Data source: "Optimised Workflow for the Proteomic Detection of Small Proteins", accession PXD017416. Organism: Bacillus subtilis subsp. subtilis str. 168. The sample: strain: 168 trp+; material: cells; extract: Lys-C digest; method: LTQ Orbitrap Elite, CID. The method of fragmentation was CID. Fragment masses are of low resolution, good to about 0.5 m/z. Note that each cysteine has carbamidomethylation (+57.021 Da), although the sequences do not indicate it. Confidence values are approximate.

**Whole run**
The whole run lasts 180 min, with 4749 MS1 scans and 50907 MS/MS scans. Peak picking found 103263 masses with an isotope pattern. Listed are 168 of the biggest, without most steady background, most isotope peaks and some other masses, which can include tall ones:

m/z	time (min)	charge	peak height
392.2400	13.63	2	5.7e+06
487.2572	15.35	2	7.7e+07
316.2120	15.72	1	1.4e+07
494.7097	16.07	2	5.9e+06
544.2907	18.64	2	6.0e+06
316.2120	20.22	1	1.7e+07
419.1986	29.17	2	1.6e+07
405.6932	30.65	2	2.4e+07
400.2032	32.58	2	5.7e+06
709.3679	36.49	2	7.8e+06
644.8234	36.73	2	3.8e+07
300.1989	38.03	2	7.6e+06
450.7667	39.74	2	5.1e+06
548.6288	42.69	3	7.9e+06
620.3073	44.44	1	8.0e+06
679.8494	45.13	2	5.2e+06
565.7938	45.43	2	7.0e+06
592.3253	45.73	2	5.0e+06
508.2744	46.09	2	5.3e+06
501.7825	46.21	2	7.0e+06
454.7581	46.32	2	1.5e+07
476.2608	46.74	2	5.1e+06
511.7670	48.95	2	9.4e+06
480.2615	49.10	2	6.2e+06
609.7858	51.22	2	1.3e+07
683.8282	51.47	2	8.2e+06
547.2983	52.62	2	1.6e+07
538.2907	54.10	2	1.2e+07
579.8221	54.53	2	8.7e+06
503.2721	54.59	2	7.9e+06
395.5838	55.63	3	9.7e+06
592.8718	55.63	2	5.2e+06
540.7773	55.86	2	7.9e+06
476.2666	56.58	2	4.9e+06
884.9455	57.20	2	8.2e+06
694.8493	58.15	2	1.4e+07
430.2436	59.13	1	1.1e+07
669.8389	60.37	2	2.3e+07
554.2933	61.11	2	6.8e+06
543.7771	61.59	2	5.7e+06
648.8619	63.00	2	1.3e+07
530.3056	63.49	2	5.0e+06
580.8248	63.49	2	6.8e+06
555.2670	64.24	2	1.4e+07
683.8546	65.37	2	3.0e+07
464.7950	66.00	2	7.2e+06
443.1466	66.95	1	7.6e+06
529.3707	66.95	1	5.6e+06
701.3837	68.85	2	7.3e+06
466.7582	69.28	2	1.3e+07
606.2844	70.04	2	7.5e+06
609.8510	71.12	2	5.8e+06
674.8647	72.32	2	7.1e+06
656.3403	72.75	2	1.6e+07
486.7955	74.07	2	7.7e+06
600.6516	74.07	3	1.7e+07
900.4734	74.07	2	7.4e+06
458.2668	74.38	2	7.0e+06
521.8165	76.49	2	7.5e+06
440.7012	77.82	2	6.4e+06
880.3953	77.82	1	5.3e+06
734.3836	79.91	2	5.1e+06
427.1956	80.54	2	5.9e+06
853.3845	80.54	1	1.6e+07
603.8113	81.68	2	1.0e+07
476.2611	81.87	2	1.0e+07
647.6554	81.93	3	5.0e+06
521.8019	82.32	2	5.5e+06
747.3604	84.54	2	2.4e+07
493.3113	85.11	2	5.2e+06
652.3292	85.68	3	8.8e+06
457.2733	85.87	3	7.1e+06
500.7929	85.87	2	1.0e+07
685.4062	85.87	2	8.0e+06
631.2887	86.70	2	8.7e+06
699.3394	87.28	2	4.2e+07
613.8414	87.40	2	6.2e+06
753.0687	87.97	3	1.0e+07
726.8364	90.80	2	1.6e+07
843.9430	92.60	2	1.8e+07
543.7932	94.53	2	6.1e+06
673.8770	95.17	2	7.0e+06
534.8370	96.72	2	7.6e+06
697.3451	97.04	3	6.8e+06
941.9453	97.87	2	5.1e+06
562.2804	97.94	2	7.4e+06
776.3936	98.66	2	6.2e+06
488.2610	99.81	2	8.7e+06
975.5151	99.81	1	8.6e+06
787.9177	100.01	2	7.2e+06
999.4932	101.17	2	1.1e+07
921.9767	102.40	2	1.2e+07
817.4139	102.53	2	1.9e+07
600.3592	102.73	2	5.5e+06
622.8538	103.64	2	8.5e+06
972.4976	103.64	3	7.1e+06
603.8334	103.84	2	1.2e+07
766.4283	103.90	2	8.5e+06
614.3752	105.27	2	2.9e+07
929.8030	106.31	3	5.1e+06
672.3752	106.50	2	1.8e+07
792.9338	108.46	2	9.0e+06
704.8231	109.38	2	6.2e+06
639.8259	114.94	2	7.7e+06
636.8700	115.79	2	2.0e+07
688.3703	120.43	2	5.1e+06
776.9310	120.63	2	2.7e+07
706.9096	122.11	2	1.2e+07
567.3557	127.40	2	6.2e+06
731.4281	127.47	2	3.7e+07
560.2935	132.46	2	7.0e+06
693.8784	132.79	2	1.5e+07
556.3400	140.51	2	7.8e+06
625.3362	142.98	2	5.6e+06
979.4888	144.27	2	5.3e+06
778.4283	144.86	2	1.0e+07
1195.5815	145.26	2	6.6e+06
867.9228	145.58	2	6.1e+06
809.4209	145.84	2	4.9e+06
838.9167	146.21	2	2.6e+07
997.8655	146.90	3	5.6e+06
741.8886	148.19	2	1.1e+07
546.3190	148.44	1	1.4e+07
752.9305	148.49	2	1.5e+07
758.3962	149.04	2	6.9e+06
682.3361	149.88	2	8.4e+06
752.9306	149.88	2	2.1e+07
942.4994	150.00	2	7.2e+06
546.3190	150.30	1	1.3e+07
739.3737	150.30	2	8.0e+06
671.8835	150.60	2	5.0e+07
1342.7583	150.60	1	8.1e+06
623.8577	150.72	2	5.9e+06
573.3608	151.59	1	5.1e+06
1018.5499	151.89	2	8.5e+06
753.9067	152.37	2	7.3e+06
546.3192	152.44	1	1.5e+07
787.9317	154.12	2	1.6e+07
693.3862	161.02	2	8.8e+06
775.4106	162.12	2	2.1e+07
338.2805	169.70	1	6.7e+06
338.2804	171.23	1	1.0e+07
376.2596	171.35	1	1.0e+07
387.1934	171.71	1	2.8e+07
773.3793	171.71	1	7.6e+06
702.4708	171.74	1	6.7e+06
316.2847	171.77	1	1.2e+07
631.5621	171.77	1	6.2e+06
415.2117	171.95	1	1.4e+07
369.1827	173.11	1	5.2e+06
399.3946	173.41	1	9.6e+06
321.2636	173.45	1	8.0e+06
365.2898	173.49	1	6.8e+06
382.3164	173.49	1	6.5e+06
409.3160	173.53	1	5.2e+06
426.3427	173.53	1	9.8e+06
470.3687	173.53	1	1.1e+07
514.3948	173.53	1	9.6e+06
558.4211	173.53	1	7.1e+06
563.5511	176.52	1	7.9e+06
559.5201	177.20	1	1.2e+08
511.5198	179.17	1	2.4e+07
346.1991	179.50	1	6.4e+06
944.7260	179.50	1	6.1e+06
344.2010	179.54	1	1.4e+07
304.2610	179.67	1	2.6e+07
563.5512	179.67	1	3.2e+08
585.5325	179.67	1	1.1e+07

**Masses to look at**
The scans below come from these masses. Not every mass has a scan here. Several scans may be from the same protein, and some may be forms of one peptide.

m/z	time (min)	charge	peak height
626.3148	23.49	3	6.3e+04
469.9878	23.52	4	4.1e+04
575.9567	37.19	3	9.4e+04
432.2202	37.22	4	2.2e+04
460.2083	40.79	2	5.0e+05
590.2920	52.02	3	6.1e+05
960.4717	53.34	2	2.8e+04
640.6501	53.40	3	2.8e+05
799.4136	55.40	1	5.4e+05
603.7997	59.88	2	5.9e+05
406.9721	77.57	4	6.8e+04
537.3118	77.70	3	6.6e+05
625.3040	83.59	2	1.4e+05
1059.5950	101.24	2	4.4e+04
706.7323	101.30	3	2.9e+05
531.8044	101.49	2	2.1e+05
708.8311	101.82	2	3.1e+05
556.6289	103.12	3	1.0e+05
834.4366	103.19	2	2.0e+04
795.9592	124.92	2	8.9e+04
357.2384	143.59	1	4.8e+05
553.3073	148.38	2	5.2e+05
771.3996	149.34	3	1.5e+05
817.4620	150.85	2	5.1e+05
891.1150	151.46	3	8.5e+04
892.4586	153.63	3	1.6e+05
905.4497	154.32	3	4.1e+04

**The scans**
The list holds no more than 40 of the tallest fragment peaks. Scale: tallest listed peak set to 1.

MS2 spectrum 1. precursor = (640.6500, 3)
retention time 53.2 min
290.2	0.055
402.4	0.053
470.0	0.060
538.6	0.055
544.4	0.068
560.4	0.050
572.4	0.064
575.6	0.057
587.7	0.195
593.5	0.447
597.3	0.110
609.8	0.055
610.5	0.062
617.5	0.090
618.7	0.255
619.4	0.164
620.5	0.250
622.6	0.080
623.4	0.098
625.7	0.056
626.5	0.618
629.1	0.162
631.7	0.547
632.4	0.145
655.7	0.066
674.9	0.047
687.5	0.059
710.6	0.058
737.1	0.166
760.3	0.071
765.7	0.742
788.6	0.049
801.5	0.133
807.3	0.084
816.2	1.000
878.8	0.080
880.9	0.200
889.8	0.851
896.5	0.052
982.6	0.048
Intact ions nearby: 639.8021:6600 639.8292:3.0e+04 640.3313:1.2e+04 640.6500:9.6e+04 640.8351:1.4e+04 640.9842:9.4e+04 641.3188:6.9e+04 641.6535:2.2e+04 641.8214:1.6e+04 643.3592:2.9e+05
Identified fragments:
m/z 402.4: y4
m/z 572.4: y6 +AV
m/z 687.5: y7 +D
m/z 801.5: y8 +N
m/z 470.0: y9 2+ +H
m/z 737.1: y13 2+
m/z 765.7: y14 2+ +G
m/z 816.2: y15 2+ +T
m/z 544.4: y15 3+
m/z 889.8: y16 2+ +F
m/z 593.5: y16 3+
m/z 290.2: b2 +(carb)-VF
m/z 982.6: b8
m/z 560.4: b9 2+ +H
m/z 617.5: b10 2+ +N
m/z 674.9: b11 2+ +D
m/z 710.6: b12 2+ +A
m/z 788.6: b14 2+ +VG
m/z 880.9: y16-NH3 2+ or y16-H2O 2+
Suggested sequence: (carb)-VFTGYRSQHNDAVGPTK, 85%

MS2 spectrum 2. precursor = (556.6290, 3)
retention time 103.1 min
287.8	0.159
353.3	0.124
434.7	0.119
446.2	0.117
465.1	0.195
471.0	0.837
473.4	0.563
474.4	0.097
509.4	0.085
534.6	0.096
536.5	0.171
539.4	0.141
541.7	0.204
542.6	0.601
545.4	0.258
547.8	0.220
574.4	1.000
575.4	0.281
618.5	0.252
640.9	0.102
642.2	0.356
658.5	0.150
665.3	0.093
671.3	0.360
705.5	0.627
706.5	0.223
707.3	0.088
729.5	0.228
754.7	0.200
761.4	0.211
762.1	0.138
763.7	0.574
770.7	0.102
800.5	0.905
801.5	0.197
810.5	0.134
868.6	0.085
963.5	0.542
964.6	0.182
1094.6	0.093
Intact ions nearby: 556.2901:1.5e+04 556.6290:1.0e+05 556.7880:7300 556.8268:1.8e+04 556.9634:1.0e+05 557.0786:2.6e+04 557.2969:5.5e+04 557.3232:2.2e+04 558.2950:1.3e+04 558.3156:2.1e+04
Identified fragments:
m/z 473.4: y4
m/z 574.4: y5 +T
m/z 287.8: y5 2+
m/z 705.5: y6 +M
m/z 353.3: y6 2+
m/z 868.6: y7 +Y
m/z 434.7: y7 2+
m/z 640.9: y11 2+
m/z 763.7: y13 2+ +DM
m/z 509.4: y13 3+
m/z 545.4: b4
m/z 658.5: b5 +L
m/z 729.5: b6 +A
m/z 800.5: b7 +A
m/z 963.5: b8 +Y
m/z 1094.6: b9 +M
m/z 547.8: b9 2+
m/z 761.4: b13 2+
m/z 754.7: y13-H2O 2+
m/z 474.4: y4 13C
m/z 575.4: y5 13C
m/z 706.5: y6 13C
m/z 801.5: b7 13C
m/z 964.6: b8 13C
Suggested sequence: (carb)-VDMRLAAYMTGIRK, 90%

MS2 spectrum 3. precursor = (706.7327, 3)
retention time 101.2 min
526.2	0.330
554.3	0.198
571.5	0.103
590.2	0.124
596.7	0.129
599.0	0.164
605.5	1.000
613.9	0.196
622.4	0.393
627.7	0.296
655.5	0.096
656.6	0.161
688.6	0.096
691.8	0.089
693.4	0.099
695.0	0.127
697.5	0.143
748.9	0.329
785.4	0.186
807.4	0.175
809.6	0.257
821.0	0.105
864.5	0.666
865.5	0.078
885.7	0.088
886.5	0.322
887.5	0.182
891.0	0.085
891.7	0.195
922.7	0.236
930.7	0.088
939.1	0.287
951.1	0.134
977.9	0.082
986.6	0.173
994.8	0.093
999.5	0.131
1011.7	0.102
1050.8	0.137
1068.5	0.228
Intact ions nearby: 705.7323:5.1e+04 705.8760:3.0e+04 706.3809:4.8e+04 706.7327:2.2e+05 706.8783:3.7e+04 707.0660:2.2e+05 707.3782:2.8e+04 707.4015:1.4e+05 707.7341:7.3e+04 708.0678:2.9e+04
Identified fragments:
m/z 622.4: y6
m/z 693.4: y7 +A
m/z 807.4: y8 +N
m/z 864.5: y9 +G
m/z 1011.7: y10 +F
m/z 1068.5: y11 +G
m/z 599.0: y12 2+ +Q
m/z 655.5: y13 2+ +I
m/z 939.1: y18 2+
m/z 809.6: b7
m/z 922.7: b8 +I
m/z 1050.8: b9 +Q
m/z 526.2: b9 2+
m/z 554.3: b10 2+ +G
m/z 656.6: b12 2+ +FG
m/z 748.9: b14 2+ +NA
m/z 821.0: b16 2+ +GS
m/z 951.1: b18 2+ +FL
m/z 986.6: b19 2+ +A
m/z 865.5: y9 13C
Suggested sequence: LQNARIIIQGFGNAGSFLAK, 99%

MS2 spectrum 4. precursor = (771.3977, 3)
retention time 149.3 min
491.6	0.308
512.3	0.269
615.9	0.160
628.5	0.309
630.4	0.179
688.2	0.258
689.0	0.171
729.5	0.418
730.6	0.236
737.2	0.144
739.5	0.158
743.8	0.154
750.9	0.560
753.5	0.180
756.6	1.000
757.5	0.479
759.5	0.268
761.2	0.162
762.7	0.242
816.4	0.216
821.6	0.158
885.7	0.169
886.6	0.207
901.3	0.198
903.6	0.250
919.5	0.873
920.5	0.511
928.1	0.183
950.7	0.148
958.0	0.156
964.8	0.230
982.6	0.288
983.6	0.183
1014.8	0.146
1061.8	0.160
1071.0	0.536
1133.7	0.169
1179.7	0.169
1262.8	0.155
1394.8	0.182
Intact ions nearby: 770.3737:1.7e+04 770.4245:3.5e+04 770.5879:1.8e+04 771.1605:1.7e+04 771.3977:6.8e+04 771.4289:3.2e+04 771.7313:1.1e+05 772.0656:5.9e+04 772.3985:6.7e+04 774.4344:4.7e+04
Identified fragments:
m/z 628.5: y6
m/z 756.6: y7 +Q
m/z 919.5: y8 +Y
m/z 1133.7: y10 +TI
m/z 1262.8: y11 +E
m/z 630.4: b5
m/z 729.5: b6 +V
m/z 816.4: b7 +S
m/z 903.6: b8 +S
m/z 1179.7: b10 +FE
m/z 964.8: b17 2+
m/z 739.5: y7-NH3
m/z 886.6: b8-NH3
m/z 730.6: b6 13C
m/z 757.5: y7 13C
m/z 920.5: y8 13C
Suggested sequence: LRNVM(ox)VSSFETIYQTAATHK, 99%

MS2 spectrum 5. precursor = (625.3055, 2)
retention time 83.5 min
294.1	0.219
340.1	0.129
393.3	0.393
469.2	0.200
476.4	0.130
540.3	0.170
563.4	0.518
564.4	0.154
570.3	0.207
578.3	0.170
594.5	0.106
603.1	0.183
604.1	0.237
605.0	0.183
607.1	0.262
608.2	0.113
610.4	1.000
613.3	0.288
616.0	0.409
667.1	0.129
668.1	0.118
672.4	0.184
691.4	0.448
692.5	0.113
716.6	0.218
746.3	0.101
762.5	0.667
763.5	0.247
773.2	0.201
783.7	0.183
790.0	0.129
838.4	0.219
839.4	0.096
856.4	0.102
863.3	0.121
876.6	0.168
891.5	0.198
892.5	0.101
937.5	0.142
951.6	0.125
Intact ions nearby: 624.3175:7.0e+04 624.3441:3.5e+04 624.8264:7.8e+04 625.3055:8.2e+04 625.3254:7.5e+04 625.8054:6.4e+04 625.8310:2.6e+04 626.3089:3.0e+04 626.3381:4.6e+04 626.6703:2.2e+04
Identified fragments: none
Suggested sequence: unidentified

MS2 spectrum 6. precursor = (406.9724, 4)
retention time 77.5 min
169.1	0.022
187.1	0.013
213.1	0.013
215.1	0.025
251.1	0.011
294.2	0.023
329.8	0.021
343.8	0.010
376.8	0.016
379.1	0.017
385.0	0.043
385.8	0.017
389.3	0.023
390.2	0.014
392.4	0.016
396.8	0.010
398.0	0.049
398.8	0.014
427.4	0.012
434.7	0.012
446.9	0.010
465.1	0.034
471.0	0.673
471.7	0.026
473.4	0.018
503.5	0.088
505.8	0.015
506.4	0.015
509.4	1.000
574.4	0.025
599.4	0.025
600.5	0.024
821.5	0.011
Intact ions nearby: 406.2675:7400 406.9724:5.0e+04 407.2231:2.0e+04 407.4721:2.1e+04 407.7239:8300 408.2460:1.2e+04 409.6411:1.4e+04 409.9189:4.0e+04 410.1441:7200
Identified fragments:
m/z 574.4: y5
m/z 509.4: y13 3+
m/z 215.1: b2 +VD
m/z 503.5: y13-H2O 3+
Suggested sequence: VDMRLAAYMTGIRK, 99%

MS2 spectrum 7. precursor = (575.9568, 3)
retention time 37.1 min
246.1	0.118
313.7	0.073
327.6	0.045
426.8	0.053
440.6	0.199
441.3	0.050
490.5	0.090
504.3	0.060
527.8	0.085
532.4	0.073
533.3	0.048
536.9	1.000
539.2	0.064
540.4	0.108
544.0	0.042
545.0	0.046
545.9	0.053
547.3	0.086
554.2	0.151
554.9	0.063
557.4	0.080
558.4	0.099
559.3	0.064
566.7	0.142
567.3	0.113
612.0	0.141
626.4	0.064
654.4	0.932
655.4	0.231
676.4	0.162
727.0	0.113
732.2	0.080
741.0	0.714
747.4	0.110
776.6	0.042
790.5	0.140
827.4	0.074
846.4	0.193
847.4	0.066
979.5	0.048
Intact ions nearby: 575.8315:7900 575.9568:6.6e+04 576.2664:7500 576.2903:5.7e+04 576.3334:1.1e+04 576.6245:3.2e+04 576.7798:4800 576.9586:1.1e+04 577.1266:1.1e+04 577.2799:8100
Identified fragments:
m/z 246.1: y2 +VK
m/z 504.3: y4 +EE
m/z 747.4: y6 +NE
m/z 846.4: y7 +V
m/z 536.9: y9 2+ +PE
m/z 654.4: b6
m/z 440.6: b8 2+ +PE
m/z 979.5: b9 +V
m/z 490.5: b9 2+
m/z 547.3: b10 2+ +N
m/z 612.0: b11 2+ +E
m/z 676.4: b12 2+ +E
m/z 741.0: b13 2+ +E
m/z 790.5: b14 2+ +V
m/z 626.4: a6
m/z 655.4: b6 13C
m/z 847.4: y7 13C
Suggested sequence: GGVRFHPEVNEEEVK, 99%

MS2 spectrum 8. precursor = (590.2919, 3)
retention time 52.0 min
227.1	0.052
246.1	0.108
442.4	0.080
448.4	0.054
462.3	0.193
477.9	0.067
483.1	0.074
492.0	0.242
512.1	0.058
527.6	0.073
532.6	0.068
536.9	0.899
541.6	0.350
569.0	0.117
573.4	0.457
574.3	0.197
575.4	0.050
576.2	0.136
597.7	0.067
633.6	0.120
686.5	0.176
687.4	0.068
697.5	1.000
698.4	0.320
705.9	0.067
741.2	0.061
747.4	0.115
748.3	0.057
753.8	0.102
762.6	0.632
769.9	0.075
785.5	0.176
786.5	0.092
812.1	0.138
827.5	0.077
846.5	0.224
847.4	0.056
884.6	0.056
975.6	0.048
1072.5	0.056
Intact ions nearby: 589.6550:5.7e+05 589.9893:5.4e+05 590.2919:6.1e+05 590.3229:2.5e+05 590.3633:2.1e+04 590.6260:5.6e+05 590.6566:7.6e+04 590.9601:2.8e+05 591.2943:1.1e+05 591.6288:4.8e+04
Compared with scan 7, this peptide measures about 43.01 Da heavier. Recurring here: that scan's y2, y6, y7 and y9 2+. Moved by the same mass, divided by the ion's charge: that scan's b6 to 697.5, b8 2+ to 462.3, b9 2+ to 512.1, b10 2+ to 569.0, b11 2+ to 633.6.
Identified fragments:
m/z 246.1: y2 +VK
m/z 747.4: y6
m/z 846.5: y7 +V
m/z 975.6: y8 +E
m/z 1072.5: y9 +P
m/z 536.9: y9 2+
m/z 697.5: b6
m/z 462.3: b8 2+ +PE
m/z 512.1: b9 2+ +V
m/z 569.0: b10 2+ +N
m/z 633.6: b11 2+ +E
m/z 762.6: b13 2+ +EE
m/z 812.1: b14 2+ +V
m/z 541.6: b14 3+
m/z 753.8: b13-H2O 2+ or b13-NH3 2+
m/z 698.4: b6 13C
m/z 748.3: y6 13C
m/z 847.4: y7 13C
Suggested sequence: (carb)-GGVRFHPEVNEEEVK, 80%

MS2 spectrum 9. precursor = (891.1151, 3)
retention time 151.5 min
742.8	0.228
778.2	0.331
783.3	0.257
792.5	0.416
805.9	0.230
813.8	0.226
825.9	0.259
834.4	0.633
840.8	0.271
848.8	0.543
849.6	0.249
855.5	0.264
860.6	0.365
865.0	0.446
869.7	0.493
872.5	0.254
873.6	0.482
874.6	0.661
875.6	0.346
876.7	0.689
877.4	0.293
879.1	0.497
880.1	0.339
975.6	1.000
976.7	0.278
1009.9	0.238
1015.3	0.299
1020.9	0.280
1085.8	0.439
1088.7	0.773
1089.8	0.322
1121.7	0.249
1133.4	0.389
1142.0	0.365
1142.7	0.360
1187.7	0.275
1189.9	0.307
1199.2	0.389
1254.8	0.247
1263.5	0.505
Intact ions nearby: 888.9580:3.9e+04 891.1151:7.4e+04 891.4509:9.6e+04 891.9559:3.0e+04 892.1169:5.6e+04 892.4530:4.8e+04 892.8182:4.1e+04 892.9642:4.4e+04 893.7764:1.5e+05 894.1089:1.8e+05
Identified fragments:
m/z 874.6: y7
m/z 975.6: y8 +T
m/z 1088.7: y9 +I
m/z 1187.7: y10 +V
m/z 1121.7: b10
m/z 792.5: b14 2+
m/z 1085.8: b19 2+
m/z 1263.5: b22 2+ +LLE
m/z 875.6: y7 13C
m/z 976.7: y8 13C
m/z 1089.8: y9 13C
Suggested sequence: RDSFGMVTNLFTDVITNEELLEK, 90%

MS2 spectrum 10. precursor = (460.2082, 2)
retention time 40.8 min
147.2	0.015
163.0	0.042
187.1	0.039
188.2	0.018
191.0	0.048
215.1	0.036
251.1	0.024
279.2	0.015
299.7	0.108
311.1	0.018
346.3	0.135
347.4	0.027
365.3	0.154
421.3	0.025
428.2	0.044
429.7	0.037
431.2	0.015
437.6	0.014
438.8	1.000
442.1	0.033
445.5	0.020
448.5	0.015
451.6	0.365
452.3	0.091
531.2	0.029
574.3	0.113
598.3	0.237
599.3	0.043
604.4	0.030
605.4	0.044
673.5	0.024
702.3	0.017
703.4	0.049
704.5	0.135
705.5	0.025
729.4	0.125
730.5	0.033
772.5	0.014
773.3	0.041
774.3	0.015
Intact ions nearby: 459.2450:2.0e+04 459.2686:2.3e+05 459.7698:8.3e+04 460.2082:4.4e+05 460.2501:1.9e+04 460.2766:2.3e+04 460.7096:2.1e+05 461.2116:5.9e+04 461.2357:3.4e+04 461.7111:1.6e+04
Identified fragments:
m/z 147.2: y1 +K
m/z 346.3: y4 +AGA
m/z 598.3: y6 +HD
m/z 299.7: y6 2+
m/z 729.4: y7 +M
m/z 365.3: y7 2+
m/z 191.0: b1 +(carb)-F
m/z 574.3: b4 +MHD
m/z 702.3: b6 +AG
m/z 773.3: b7 +A
m/z 163.0: a1
m/z 431.2: a3
m/z 451.6: precursor-H2O 2+
m/z 599.3: y6 13C
m/z 730.5: y7 13C
m/z 774.3: b7 13C
Suggested sequence: (carb)-FMHDAGAK, 85%

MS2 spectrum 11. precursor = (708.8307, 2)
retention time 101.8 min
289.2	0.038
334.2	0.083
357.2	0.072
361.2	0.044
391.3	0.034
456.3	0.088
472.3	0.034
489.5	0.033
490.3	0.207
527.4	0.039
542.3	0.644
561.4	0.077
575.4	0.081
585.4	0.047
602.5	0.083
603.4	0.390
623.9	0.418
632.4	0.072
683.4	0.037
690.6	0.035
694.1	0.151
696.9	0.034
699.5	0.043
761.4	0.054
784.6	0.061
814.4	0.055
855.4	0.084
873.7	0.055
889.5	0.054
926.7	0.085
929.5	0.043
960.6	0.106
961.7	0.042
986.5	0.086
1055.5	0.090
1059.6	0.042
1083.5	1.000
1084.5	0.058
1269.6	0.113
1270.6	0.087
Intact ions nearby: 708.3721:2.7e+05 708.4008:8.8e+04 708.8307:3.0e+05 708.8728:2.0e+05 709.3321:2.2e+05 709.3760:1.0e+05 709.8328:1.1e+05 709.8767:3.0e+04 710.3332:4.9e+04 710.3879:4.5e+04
Identified fragments:
m/z 391.3: y3 +LMK
m/z 683.4: y5 +YE
m/z 814.4: y6 +M
m/z 929.5: y7 +D
m/z 986.5: y8 +G
m/z 1083.5: y9 +P
m/z 542.3: y9 2+
m/z 623.9: y10 2+ +Y
m/z 334.2: b3 +LGY
m/z 603.4: b6 +PGD
m/z 1270.6: b11
m/z 456.3: y7-H2O 2+
m/z 585.4: b6-H2O
m/z 575.4: a6
m/z 1084.5: y9 13C
Suggested sequence: LGYPGDMYELMK, 99%

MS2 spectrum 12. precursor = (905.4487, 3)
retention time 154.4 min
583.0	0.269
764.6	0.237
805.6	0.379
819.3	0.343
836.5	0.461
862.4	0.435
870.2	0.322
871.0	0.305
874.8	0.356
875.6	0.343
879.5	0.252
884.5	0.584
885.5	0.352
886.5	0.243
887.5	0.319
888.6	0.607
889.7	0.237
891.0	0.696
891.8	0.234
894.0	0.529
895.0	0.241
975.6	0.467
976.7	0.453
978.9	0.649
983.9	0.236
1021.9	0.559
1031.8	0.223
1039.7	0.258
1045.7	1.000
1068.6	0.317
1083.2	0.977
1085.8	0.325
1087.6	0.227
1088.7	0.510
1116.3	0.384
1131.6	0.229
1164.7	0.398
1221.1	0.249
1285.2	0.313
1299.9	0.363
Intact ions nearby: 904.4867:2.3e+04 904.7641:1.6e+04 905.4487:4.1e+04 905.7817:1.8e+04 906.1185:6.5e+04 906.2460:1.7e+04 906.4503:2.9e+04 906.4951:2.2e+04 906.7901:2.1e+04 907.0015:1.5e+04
Identified fragments:
m/z 975.6: y8
m/z 1088.7: y9 +I
m/z 836.5: b7
m/z 1164.7: b10 +TNL
m/z 583.0: b10 2+
m/z 764.6: b13 2+ +FTD
Suggested sequence: (carb)-RDSFGMVTNLFTDVITNEELLEK, 35%

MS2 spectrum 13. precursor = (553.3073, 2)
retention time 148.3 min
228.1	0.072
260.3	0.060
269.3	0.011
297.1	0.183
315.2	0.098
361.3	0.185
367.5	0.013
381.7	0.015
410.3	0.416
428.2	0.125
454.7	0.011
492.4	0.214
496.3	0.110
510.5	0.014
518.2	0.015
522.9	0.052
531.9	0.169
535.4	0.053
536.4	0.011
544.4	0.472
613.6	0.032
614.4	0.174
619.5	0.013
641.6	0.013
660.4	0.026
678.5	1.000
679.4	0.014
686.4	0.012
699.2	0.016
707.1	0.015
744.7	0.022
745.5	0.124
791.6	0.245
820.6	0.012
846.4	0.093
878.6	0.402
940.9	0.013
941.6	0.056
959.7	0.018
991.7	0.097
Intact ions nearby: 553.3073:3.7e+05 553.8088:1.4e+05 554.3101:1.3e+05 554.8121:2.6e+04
Identified fragments:
m/z 260.3: y2 +LK
m/z 361.3: y3 +T
m/z 492.4: y4 +M
m/z 678.5: y5 +W
m/z 791.6: y6 +I
m/z 878.6: y7 +S
m/z 991.7: y8 +L
m/z 496.3: y8 2+
m/z 228.1: b2 +(carb)-AL
m/z 315.2: b3 +S
m/z 428.2: b4 +I
m/z 614.4: b5 +W
m/z 745.5: b6 +M
m/z 846.4: b7 +T
m/z 660.4: y5-H2O
m/z 297.1: b3-H2O
m/z 410.3: b4-H2O
m/z 941.6: b8-H2O
m/z 544.4: precursor-H2O 2+
m/z 679.4: y5 13C
Suggested sequence: (carb)-ALSIWMTLK, 90%

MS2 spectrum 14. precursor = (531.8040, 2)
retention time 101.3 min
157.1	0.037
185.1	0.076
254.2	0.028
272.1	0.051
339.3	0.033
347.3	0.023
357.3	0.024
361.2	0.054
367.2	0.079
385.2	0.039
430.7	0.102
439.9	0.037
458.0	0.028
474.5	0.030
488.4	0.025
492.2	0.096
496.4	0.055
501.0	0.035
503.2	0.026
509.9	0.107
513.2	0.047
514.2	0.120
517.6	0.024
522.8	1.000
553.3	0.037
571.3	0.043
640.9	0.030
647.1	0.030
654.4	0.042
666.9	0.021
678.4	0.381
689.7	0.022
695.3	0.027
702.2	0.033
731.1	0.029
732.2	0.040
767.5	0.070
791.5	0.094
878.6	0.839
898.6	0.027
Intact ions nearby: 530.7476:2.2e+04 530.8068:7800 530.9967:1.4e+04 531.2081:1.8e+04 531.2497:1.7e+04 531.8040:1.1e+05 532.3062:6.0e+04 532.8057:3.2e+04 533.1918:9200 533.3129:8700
Compared with scan 13, the neutral mass is about 43.01 Da lighter. Shared peaks include scan 13's y3, y4, y5, y6, y7 and y8 2+. Moved by the same mass: that scan's b2 to 185.1, b3 to 272.1, b4 to 385.2, b5 to 571.3.
Identified fragments:
m/z 361.2: y3 +TLK
m/z 492.2: y4 +M
m/z 678.4: y5 +W
m/z 791.5: y6 +I
m/z 878.6: y7 +S
m/z 439.9: y7 2+
m/z 496.4: y8 2+ +L
m/z 185.1: b2 +AL
m/z 272.1: b3 +S
m/z 385.2: b4 +I
m/z 571.3: b5 +W
m/z 430.7: y7-H2O 2+
m/z 254.2: b3-H2O
m/z 367.2: b4-H2O
m/z 553.3: b5-H2O
m/z 898.6: b8-H2O
m/z 157.1: a2
m/z 357.3: a4
m/z 522.8: precursor-H2O 2+
Suggested sequence: ALSIWMTLK, 99%

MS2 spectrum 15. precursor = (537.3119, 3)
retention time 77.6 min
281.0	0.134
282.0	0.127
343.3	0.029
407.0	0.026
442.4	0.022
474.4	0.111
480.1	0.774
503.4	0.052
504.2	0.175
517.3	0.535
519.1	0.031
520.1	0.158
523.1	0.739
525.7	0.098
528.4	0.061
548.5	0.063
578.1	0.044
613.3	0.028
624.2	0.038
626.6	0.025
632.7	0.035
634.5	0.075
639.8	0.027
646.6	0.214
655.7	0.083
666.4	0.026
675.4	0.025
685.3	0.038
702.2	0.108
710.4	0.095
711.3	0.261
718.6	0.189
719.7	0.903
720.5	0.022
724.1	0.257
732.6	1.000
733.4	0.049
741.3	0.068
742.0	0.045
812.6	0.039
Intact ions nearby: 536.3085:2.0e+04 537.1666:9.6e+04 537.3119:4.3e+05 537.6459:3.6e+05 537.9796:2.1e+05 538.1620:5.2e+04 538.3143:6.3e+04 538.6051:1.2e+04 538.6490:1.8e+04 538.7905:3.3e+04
Identified fragments:
m/z 812.6: y7
m/z 407.0: y7 2+
m/z 719.7: y12 2+
m/z 480.1: y12 3+
m/z 685.3: b5
m/z 634.5: b10 2+
m/z 732.6: b12 2+ +PV
m/z 710.4: y12-H2O 2+
m/z 711.3: y6 or y12-NH3 2+
Suggested sequence: (carb)-EPQRMLTVRIPVK, 80%

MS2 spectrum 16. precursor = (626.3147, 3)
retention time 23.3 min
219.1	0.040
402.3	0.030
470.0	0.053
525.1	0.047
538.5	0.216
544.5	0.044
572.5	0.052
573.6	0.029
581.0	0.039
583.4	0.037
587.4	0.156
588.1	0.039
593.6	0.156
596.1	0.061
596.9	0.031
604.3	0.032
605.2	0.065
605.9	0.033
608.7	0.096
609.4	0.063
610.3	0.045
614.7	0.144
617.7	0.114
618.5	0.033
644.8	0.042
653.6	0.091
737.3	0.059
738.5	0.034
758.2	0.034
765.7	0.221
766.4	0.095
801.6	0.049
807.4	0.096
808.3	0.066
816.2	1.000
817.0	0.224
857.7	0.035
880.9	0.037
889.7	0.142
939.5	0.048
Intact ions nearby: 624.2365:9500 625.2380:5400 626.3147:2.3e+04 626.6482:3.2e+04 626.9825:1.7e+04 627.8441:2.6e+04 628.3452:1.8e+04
Against scan 1, this peptide measures about 43.01 Da lighter. Shared peaks include scan 1's y4, y6, y8, y9 2+, y14 2+, y15 2+, y16 2+ and y16 3+. Moved by the same mass, divided by the ion's charge: scan 1's b8 to 939.5, b10 2+ to 596.1, b11 2+ to 653.6.
Identified fragments:
m/z 402.3: y4
m/z 572.5: y6 +AV
m/z 801.6: y8 +ND
m/z 470.0: y9 2+ +H
m/z 765.7: y14 2+
m/z 816.2: y15 2+ +T
m/z 889.7: y16 2+ +F
m/z 593.6: y16 3+
m/z 939.5: b8
m/z 596.1: b10 2+ +HN
m/z 653.6: b11 2+ +D
m/z 219.1: a2
Suggested sequence: VFTGYRSQHNDAVGPTK, 99%

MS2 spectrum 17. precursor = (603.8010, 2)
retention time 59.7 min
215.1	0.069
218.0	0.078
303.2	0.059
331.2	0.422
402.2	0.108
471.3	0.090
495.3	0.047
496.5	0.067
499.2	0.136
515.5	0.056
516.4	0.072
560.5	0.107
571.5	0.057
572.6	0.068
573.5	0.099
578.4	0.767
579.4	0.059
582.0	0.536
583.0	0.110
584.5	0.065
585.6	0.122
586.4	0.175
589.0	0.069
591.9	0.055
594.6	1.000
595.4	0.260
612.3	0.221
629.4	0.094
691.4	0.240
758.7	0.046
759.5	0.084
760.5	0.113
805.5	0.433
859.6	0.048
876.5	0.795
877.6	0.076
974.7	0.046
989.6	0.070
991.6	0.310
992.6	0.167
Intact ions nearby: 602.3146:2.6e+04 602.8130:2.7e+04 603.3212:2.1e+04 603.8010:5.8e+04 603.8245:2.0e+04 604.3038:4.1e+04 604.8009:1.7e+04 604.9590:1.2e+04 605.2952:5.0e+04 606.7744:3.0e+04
Identified fragments:
m/z 578.4: y6
m/z 691.4: y7 +L
m/z 805.5: y8 +N
m/z 876.5: y9 +A
m/z 989.6: y10 +I
m/z 495.3: y10 2+
m/z 331.2: b3 +CGI
m/z 402.2: b4 +A
m/z 516.4: b5 +N
m/z 629.4: b6 +L
m/z 859.6: y9-NH3
m/z 499.2: b5-NH3
m/z 612.3: b6-NH3
m/z 303.2: a3
m/z 594.6: precursor-H2O 2+
m/z 579.4: y6 13C
m/z 877.6: y9 13C
Suggested sequence: CGIANLPYGGGK, 90%

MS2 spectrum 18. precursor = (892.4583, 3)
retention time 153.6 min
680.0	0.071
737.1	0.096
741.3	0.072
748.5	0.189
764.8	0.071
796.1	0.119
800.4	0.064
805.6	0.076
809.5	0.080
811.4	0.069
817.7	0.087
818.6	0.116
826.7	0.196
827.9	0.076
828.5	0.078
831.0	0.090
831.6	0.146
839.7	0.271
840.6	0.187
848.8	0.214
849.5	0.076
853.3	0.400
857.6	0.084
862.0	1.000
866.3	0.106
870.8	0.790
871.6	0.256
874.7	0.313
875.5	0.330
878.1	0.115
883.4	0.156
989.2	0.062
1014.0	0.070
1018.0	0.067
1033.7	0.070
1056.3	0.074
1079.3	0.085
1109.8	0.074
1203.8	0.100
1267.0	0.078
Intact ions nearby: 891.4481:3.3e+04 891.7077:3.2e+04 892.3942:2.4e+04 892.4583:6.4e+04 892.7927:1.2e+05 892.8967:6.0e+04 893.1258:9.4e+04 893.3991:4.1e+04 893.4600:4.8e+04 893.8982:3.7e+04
Identified fragments:
m/z 748.5: y6
m/z 680.0: y12 2+
m/z 737.1: y13 2+ +N
m/z 818.6: y14 2+ +Y
m/z 989.2: y18 2+
m/z 870.8: b9
m/z 1203.8: b12 +GLY
m/z 866.3: y15-H2O 2+
m/z 871.6: b9 13C
Suggested sequence: (carb)-VIGISDANGGLYNPDGLDIPYLLDK, 20%; alternatively (carb)-VIGISDANGGLYNPDGIDIPYLLDK, 20%
Mass alone cannot separate the I and L versions.

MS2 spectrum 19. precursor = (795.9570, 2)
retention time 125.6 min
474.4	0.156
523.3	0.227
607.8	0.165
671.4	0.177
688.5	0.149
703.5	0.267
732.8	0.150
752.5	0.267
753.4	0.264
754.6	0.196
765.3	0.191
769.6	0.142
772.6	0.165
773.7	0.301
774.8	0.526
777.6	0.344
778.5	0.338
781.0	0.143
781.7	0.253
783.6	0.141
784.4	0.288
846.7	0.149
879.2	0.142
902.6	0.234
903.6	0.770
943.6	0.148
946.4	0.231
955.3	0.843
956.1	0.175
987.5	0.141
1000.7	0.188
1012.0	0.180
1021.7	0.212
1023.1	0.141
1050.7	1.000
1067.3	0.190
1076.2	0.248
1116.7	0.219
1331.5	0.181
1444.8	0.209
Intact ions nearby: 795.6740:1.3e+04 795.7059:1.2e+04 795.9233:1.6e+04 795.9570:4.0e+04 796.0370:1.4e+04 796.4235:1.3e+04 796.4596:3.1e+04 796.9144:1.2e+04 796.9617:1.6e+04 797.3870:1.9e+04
Identified fragments:
m/z 474.4: y4
m/z 703.5: y6 +TQ
m/z 903.6: y8 +LS
m/z 1050.7: y9 +F
m/z 688.5: b6
m/z 1444.8: b13
m/z 523.3: b5-H2O
m/z 671.4: b6-NH3
m/z 784.4: b7-NH3
Suggested sequence: EALNLFLSTQTIIK, 90%

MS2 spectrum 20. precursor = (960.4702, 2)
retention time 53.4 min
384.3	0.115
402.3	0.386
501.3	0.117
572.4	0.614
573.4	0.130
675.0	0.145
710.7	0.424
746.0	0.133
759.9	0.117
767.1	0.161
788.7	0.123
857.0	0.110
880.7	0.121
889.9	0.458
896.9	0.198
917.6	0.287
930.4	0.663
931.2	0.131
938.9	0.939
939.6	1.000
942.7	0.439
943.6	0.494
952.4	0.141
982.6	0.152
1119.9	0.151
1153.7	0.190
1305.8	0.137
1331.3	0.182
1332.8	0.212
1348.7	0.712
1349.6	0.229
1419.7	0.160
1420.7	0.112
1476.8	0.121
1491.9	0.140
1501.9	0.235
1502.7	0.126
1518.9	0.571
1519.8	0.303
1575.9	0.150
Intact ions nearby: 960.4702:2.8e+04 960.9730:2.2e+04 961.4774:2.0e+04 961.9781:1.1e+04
Same neutral mass as scan 1, in a different charge state and at about the same time. Shared peaks include that scan's b8, b11 2+, b12 2+, b14 2+, y4, y6 and y16 2+.
Identified fragments:
m/z 402.3: y4
m/z 501.3: y5 +V
m/z 572.4: y6 +A
m/z 1153.7: y11
m/z 889.9: y16 2+
m/z 982.6: b8
m/z 1348.7: b11 +HND
m/z 675.0: b11 2+
m/z 1419.7: b12 +A
m/z 710.7: b12 2+
m/z 1518.9: b13 +V
m/z 1575.9: b14 +G
m/z 788.7: b14 2+
m/z 880.7: y16-H2O 2+
m/z 1501.9: b13-NH3
m/z 952.4: precursor-NH3 2+
m/z 573.4: y6 13C
m/z 1349.6: b11 13C
m/z 1420.7: b12 13C
m/z 1502.7: b13-NH3 13C
m/z 1519.8: b13 13C
Suggested sequence: (carb)-VFTGYRSQHNDAVGPTK, 85%

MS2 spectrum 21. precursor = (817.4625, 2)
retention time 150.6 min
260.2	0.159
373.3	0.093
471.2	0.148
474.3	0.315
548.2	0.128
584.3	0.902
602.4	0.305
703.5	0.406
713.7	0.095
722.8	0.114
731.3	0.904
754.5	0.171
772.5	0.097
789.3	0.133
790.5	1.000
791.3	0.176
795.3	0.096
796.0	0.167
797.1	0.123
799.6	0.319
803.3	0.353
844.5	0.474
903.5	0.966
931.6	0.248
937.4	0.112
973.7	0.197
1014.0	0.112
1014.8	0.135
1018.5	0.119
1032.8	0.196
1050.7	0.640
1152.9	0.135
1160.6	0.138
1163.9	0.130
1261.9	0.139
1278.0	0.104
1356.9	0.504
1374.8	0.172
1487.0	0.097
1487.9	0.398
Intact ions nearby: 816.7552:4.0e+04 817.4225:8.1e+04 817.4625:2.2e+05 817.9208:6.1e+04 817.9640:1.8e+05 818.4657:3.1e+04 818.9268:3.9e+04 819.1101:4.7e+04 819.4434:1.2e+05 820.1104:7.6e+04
Compared with scan 19, the neutral mass is about 43.01 Da heavier. Recurring here: that scan's y4, y6, y8 and y9. Moved by the same mass: that scan's b6 to 731.3, b13 to 1487.9.
Identified fragments:
m/z 260.2: y2 +IK
m/z 373.3: y3 +I
m/z 474.3: y4 +T
m/z 602.4: y5 +Q
m/z 703.5: y6 +T
m/z 790.5: y7 +S
m/z 903.5: y8 +L
m/z 1050.7: y9 +F
m/z 1163.9: y10 +L
m/z 1278.0: y11 +N
m/z 471.2: b4
m/z 584.3: b5 +L
m/z 731.3: b6 +F
m/z 844.5: b7 +L
m/z 931.6: b8 +S
m/z 1160.6: b10 +TQ
m/z 1374.8: b12 +TI
m/z 1487.9: b13 +I
m/z 772.5: y7-H2O
Suggested sequence: (carb)-EALNLFLSTQTIIK, 90%

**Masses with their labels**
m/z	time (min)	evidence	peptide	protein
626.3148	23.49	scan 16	VFTGYRSQHNDAVGPTK	rocG
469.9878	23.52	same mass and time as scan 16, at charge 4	VFTGYRSQHNDAVGPTK	rocG
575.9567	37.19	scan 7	GGVRFHPEVNEEEVK	rocG
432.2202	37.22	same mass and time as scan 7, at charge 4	GGVRFHPEVNEEEVK	rocG
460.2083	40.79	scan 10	(carb)-FMHDAGAK	rocG (or a close relative)
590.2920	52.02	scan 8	(carb)-GGVRFHPEVNEEEVK (uncertain)	rocG, if the peptide is right
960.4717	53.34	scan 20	(carb)-VFTGYRSQHNDAVGPTK	rocG
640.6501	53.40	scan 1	(carb)-VFTGYRSQHNDAVGPTK	rocG
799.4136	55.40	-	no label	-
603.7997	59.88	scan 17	CGIANLPYGGGK	rocG
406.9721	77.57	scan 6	VDMRLAAYMTGIRK	rocG
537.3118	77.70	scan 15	(carb)-EPQRMLTVRIPVK (uncertain)	rocG, if the peptide is right
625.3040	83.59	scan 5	no label	-
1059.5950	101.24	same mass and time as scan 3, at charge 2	LQNARIIIQGFGNAGSFLAK	rocG
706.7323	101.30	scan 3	LQNARIIIQGFGNAGSFLAK	rocG
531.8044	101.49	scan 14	ALSIWMTLK	rocG
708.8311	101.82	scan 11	LGYPGDMYELMK	rocG
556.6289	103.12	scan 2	(carb)-VDMRLAAYMTGIRK	rocG
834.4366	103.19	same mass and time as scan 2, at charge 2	(carb)-VDMRLAAYMTGIRK	rocG
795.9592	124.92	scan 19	EALNLFLSTQTIIK	rocG
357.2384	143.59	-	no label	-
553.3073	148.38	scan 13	(carb)-ALSIWMTLK	rocG
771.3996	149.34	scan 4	LRNVM(ox)VSSFETIYQTAATHK	a variant or close relative of rocG
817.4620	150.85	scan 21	(carb)-EALNLFLSTQTIIK	rocG
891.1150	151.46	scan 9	RDSFGMVTNLFTDVITNEELLEK	rocG
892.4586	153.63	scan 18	(carb)-VIGISDANGGLYNPDGLDIPYLLDK (only a guess)	rocG, if the peptide is right
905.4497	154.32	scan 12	(carb)-RDSFGMVTNLFTDVITNEELLEK (only a guess)	rocG, if the peptide is right

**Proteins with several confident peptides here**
- Scans 1, 2, 3, 4, 6, 7, 9, 10, 11, 13, 14, 16, 17, 19, 20 and 21: 11 peptides of Catabolic NAD-specific glutamate dehydrogenase RocG (rocG, P39633) or of its close relatives. Scans 8, 12, 15 and 18 may belong here too.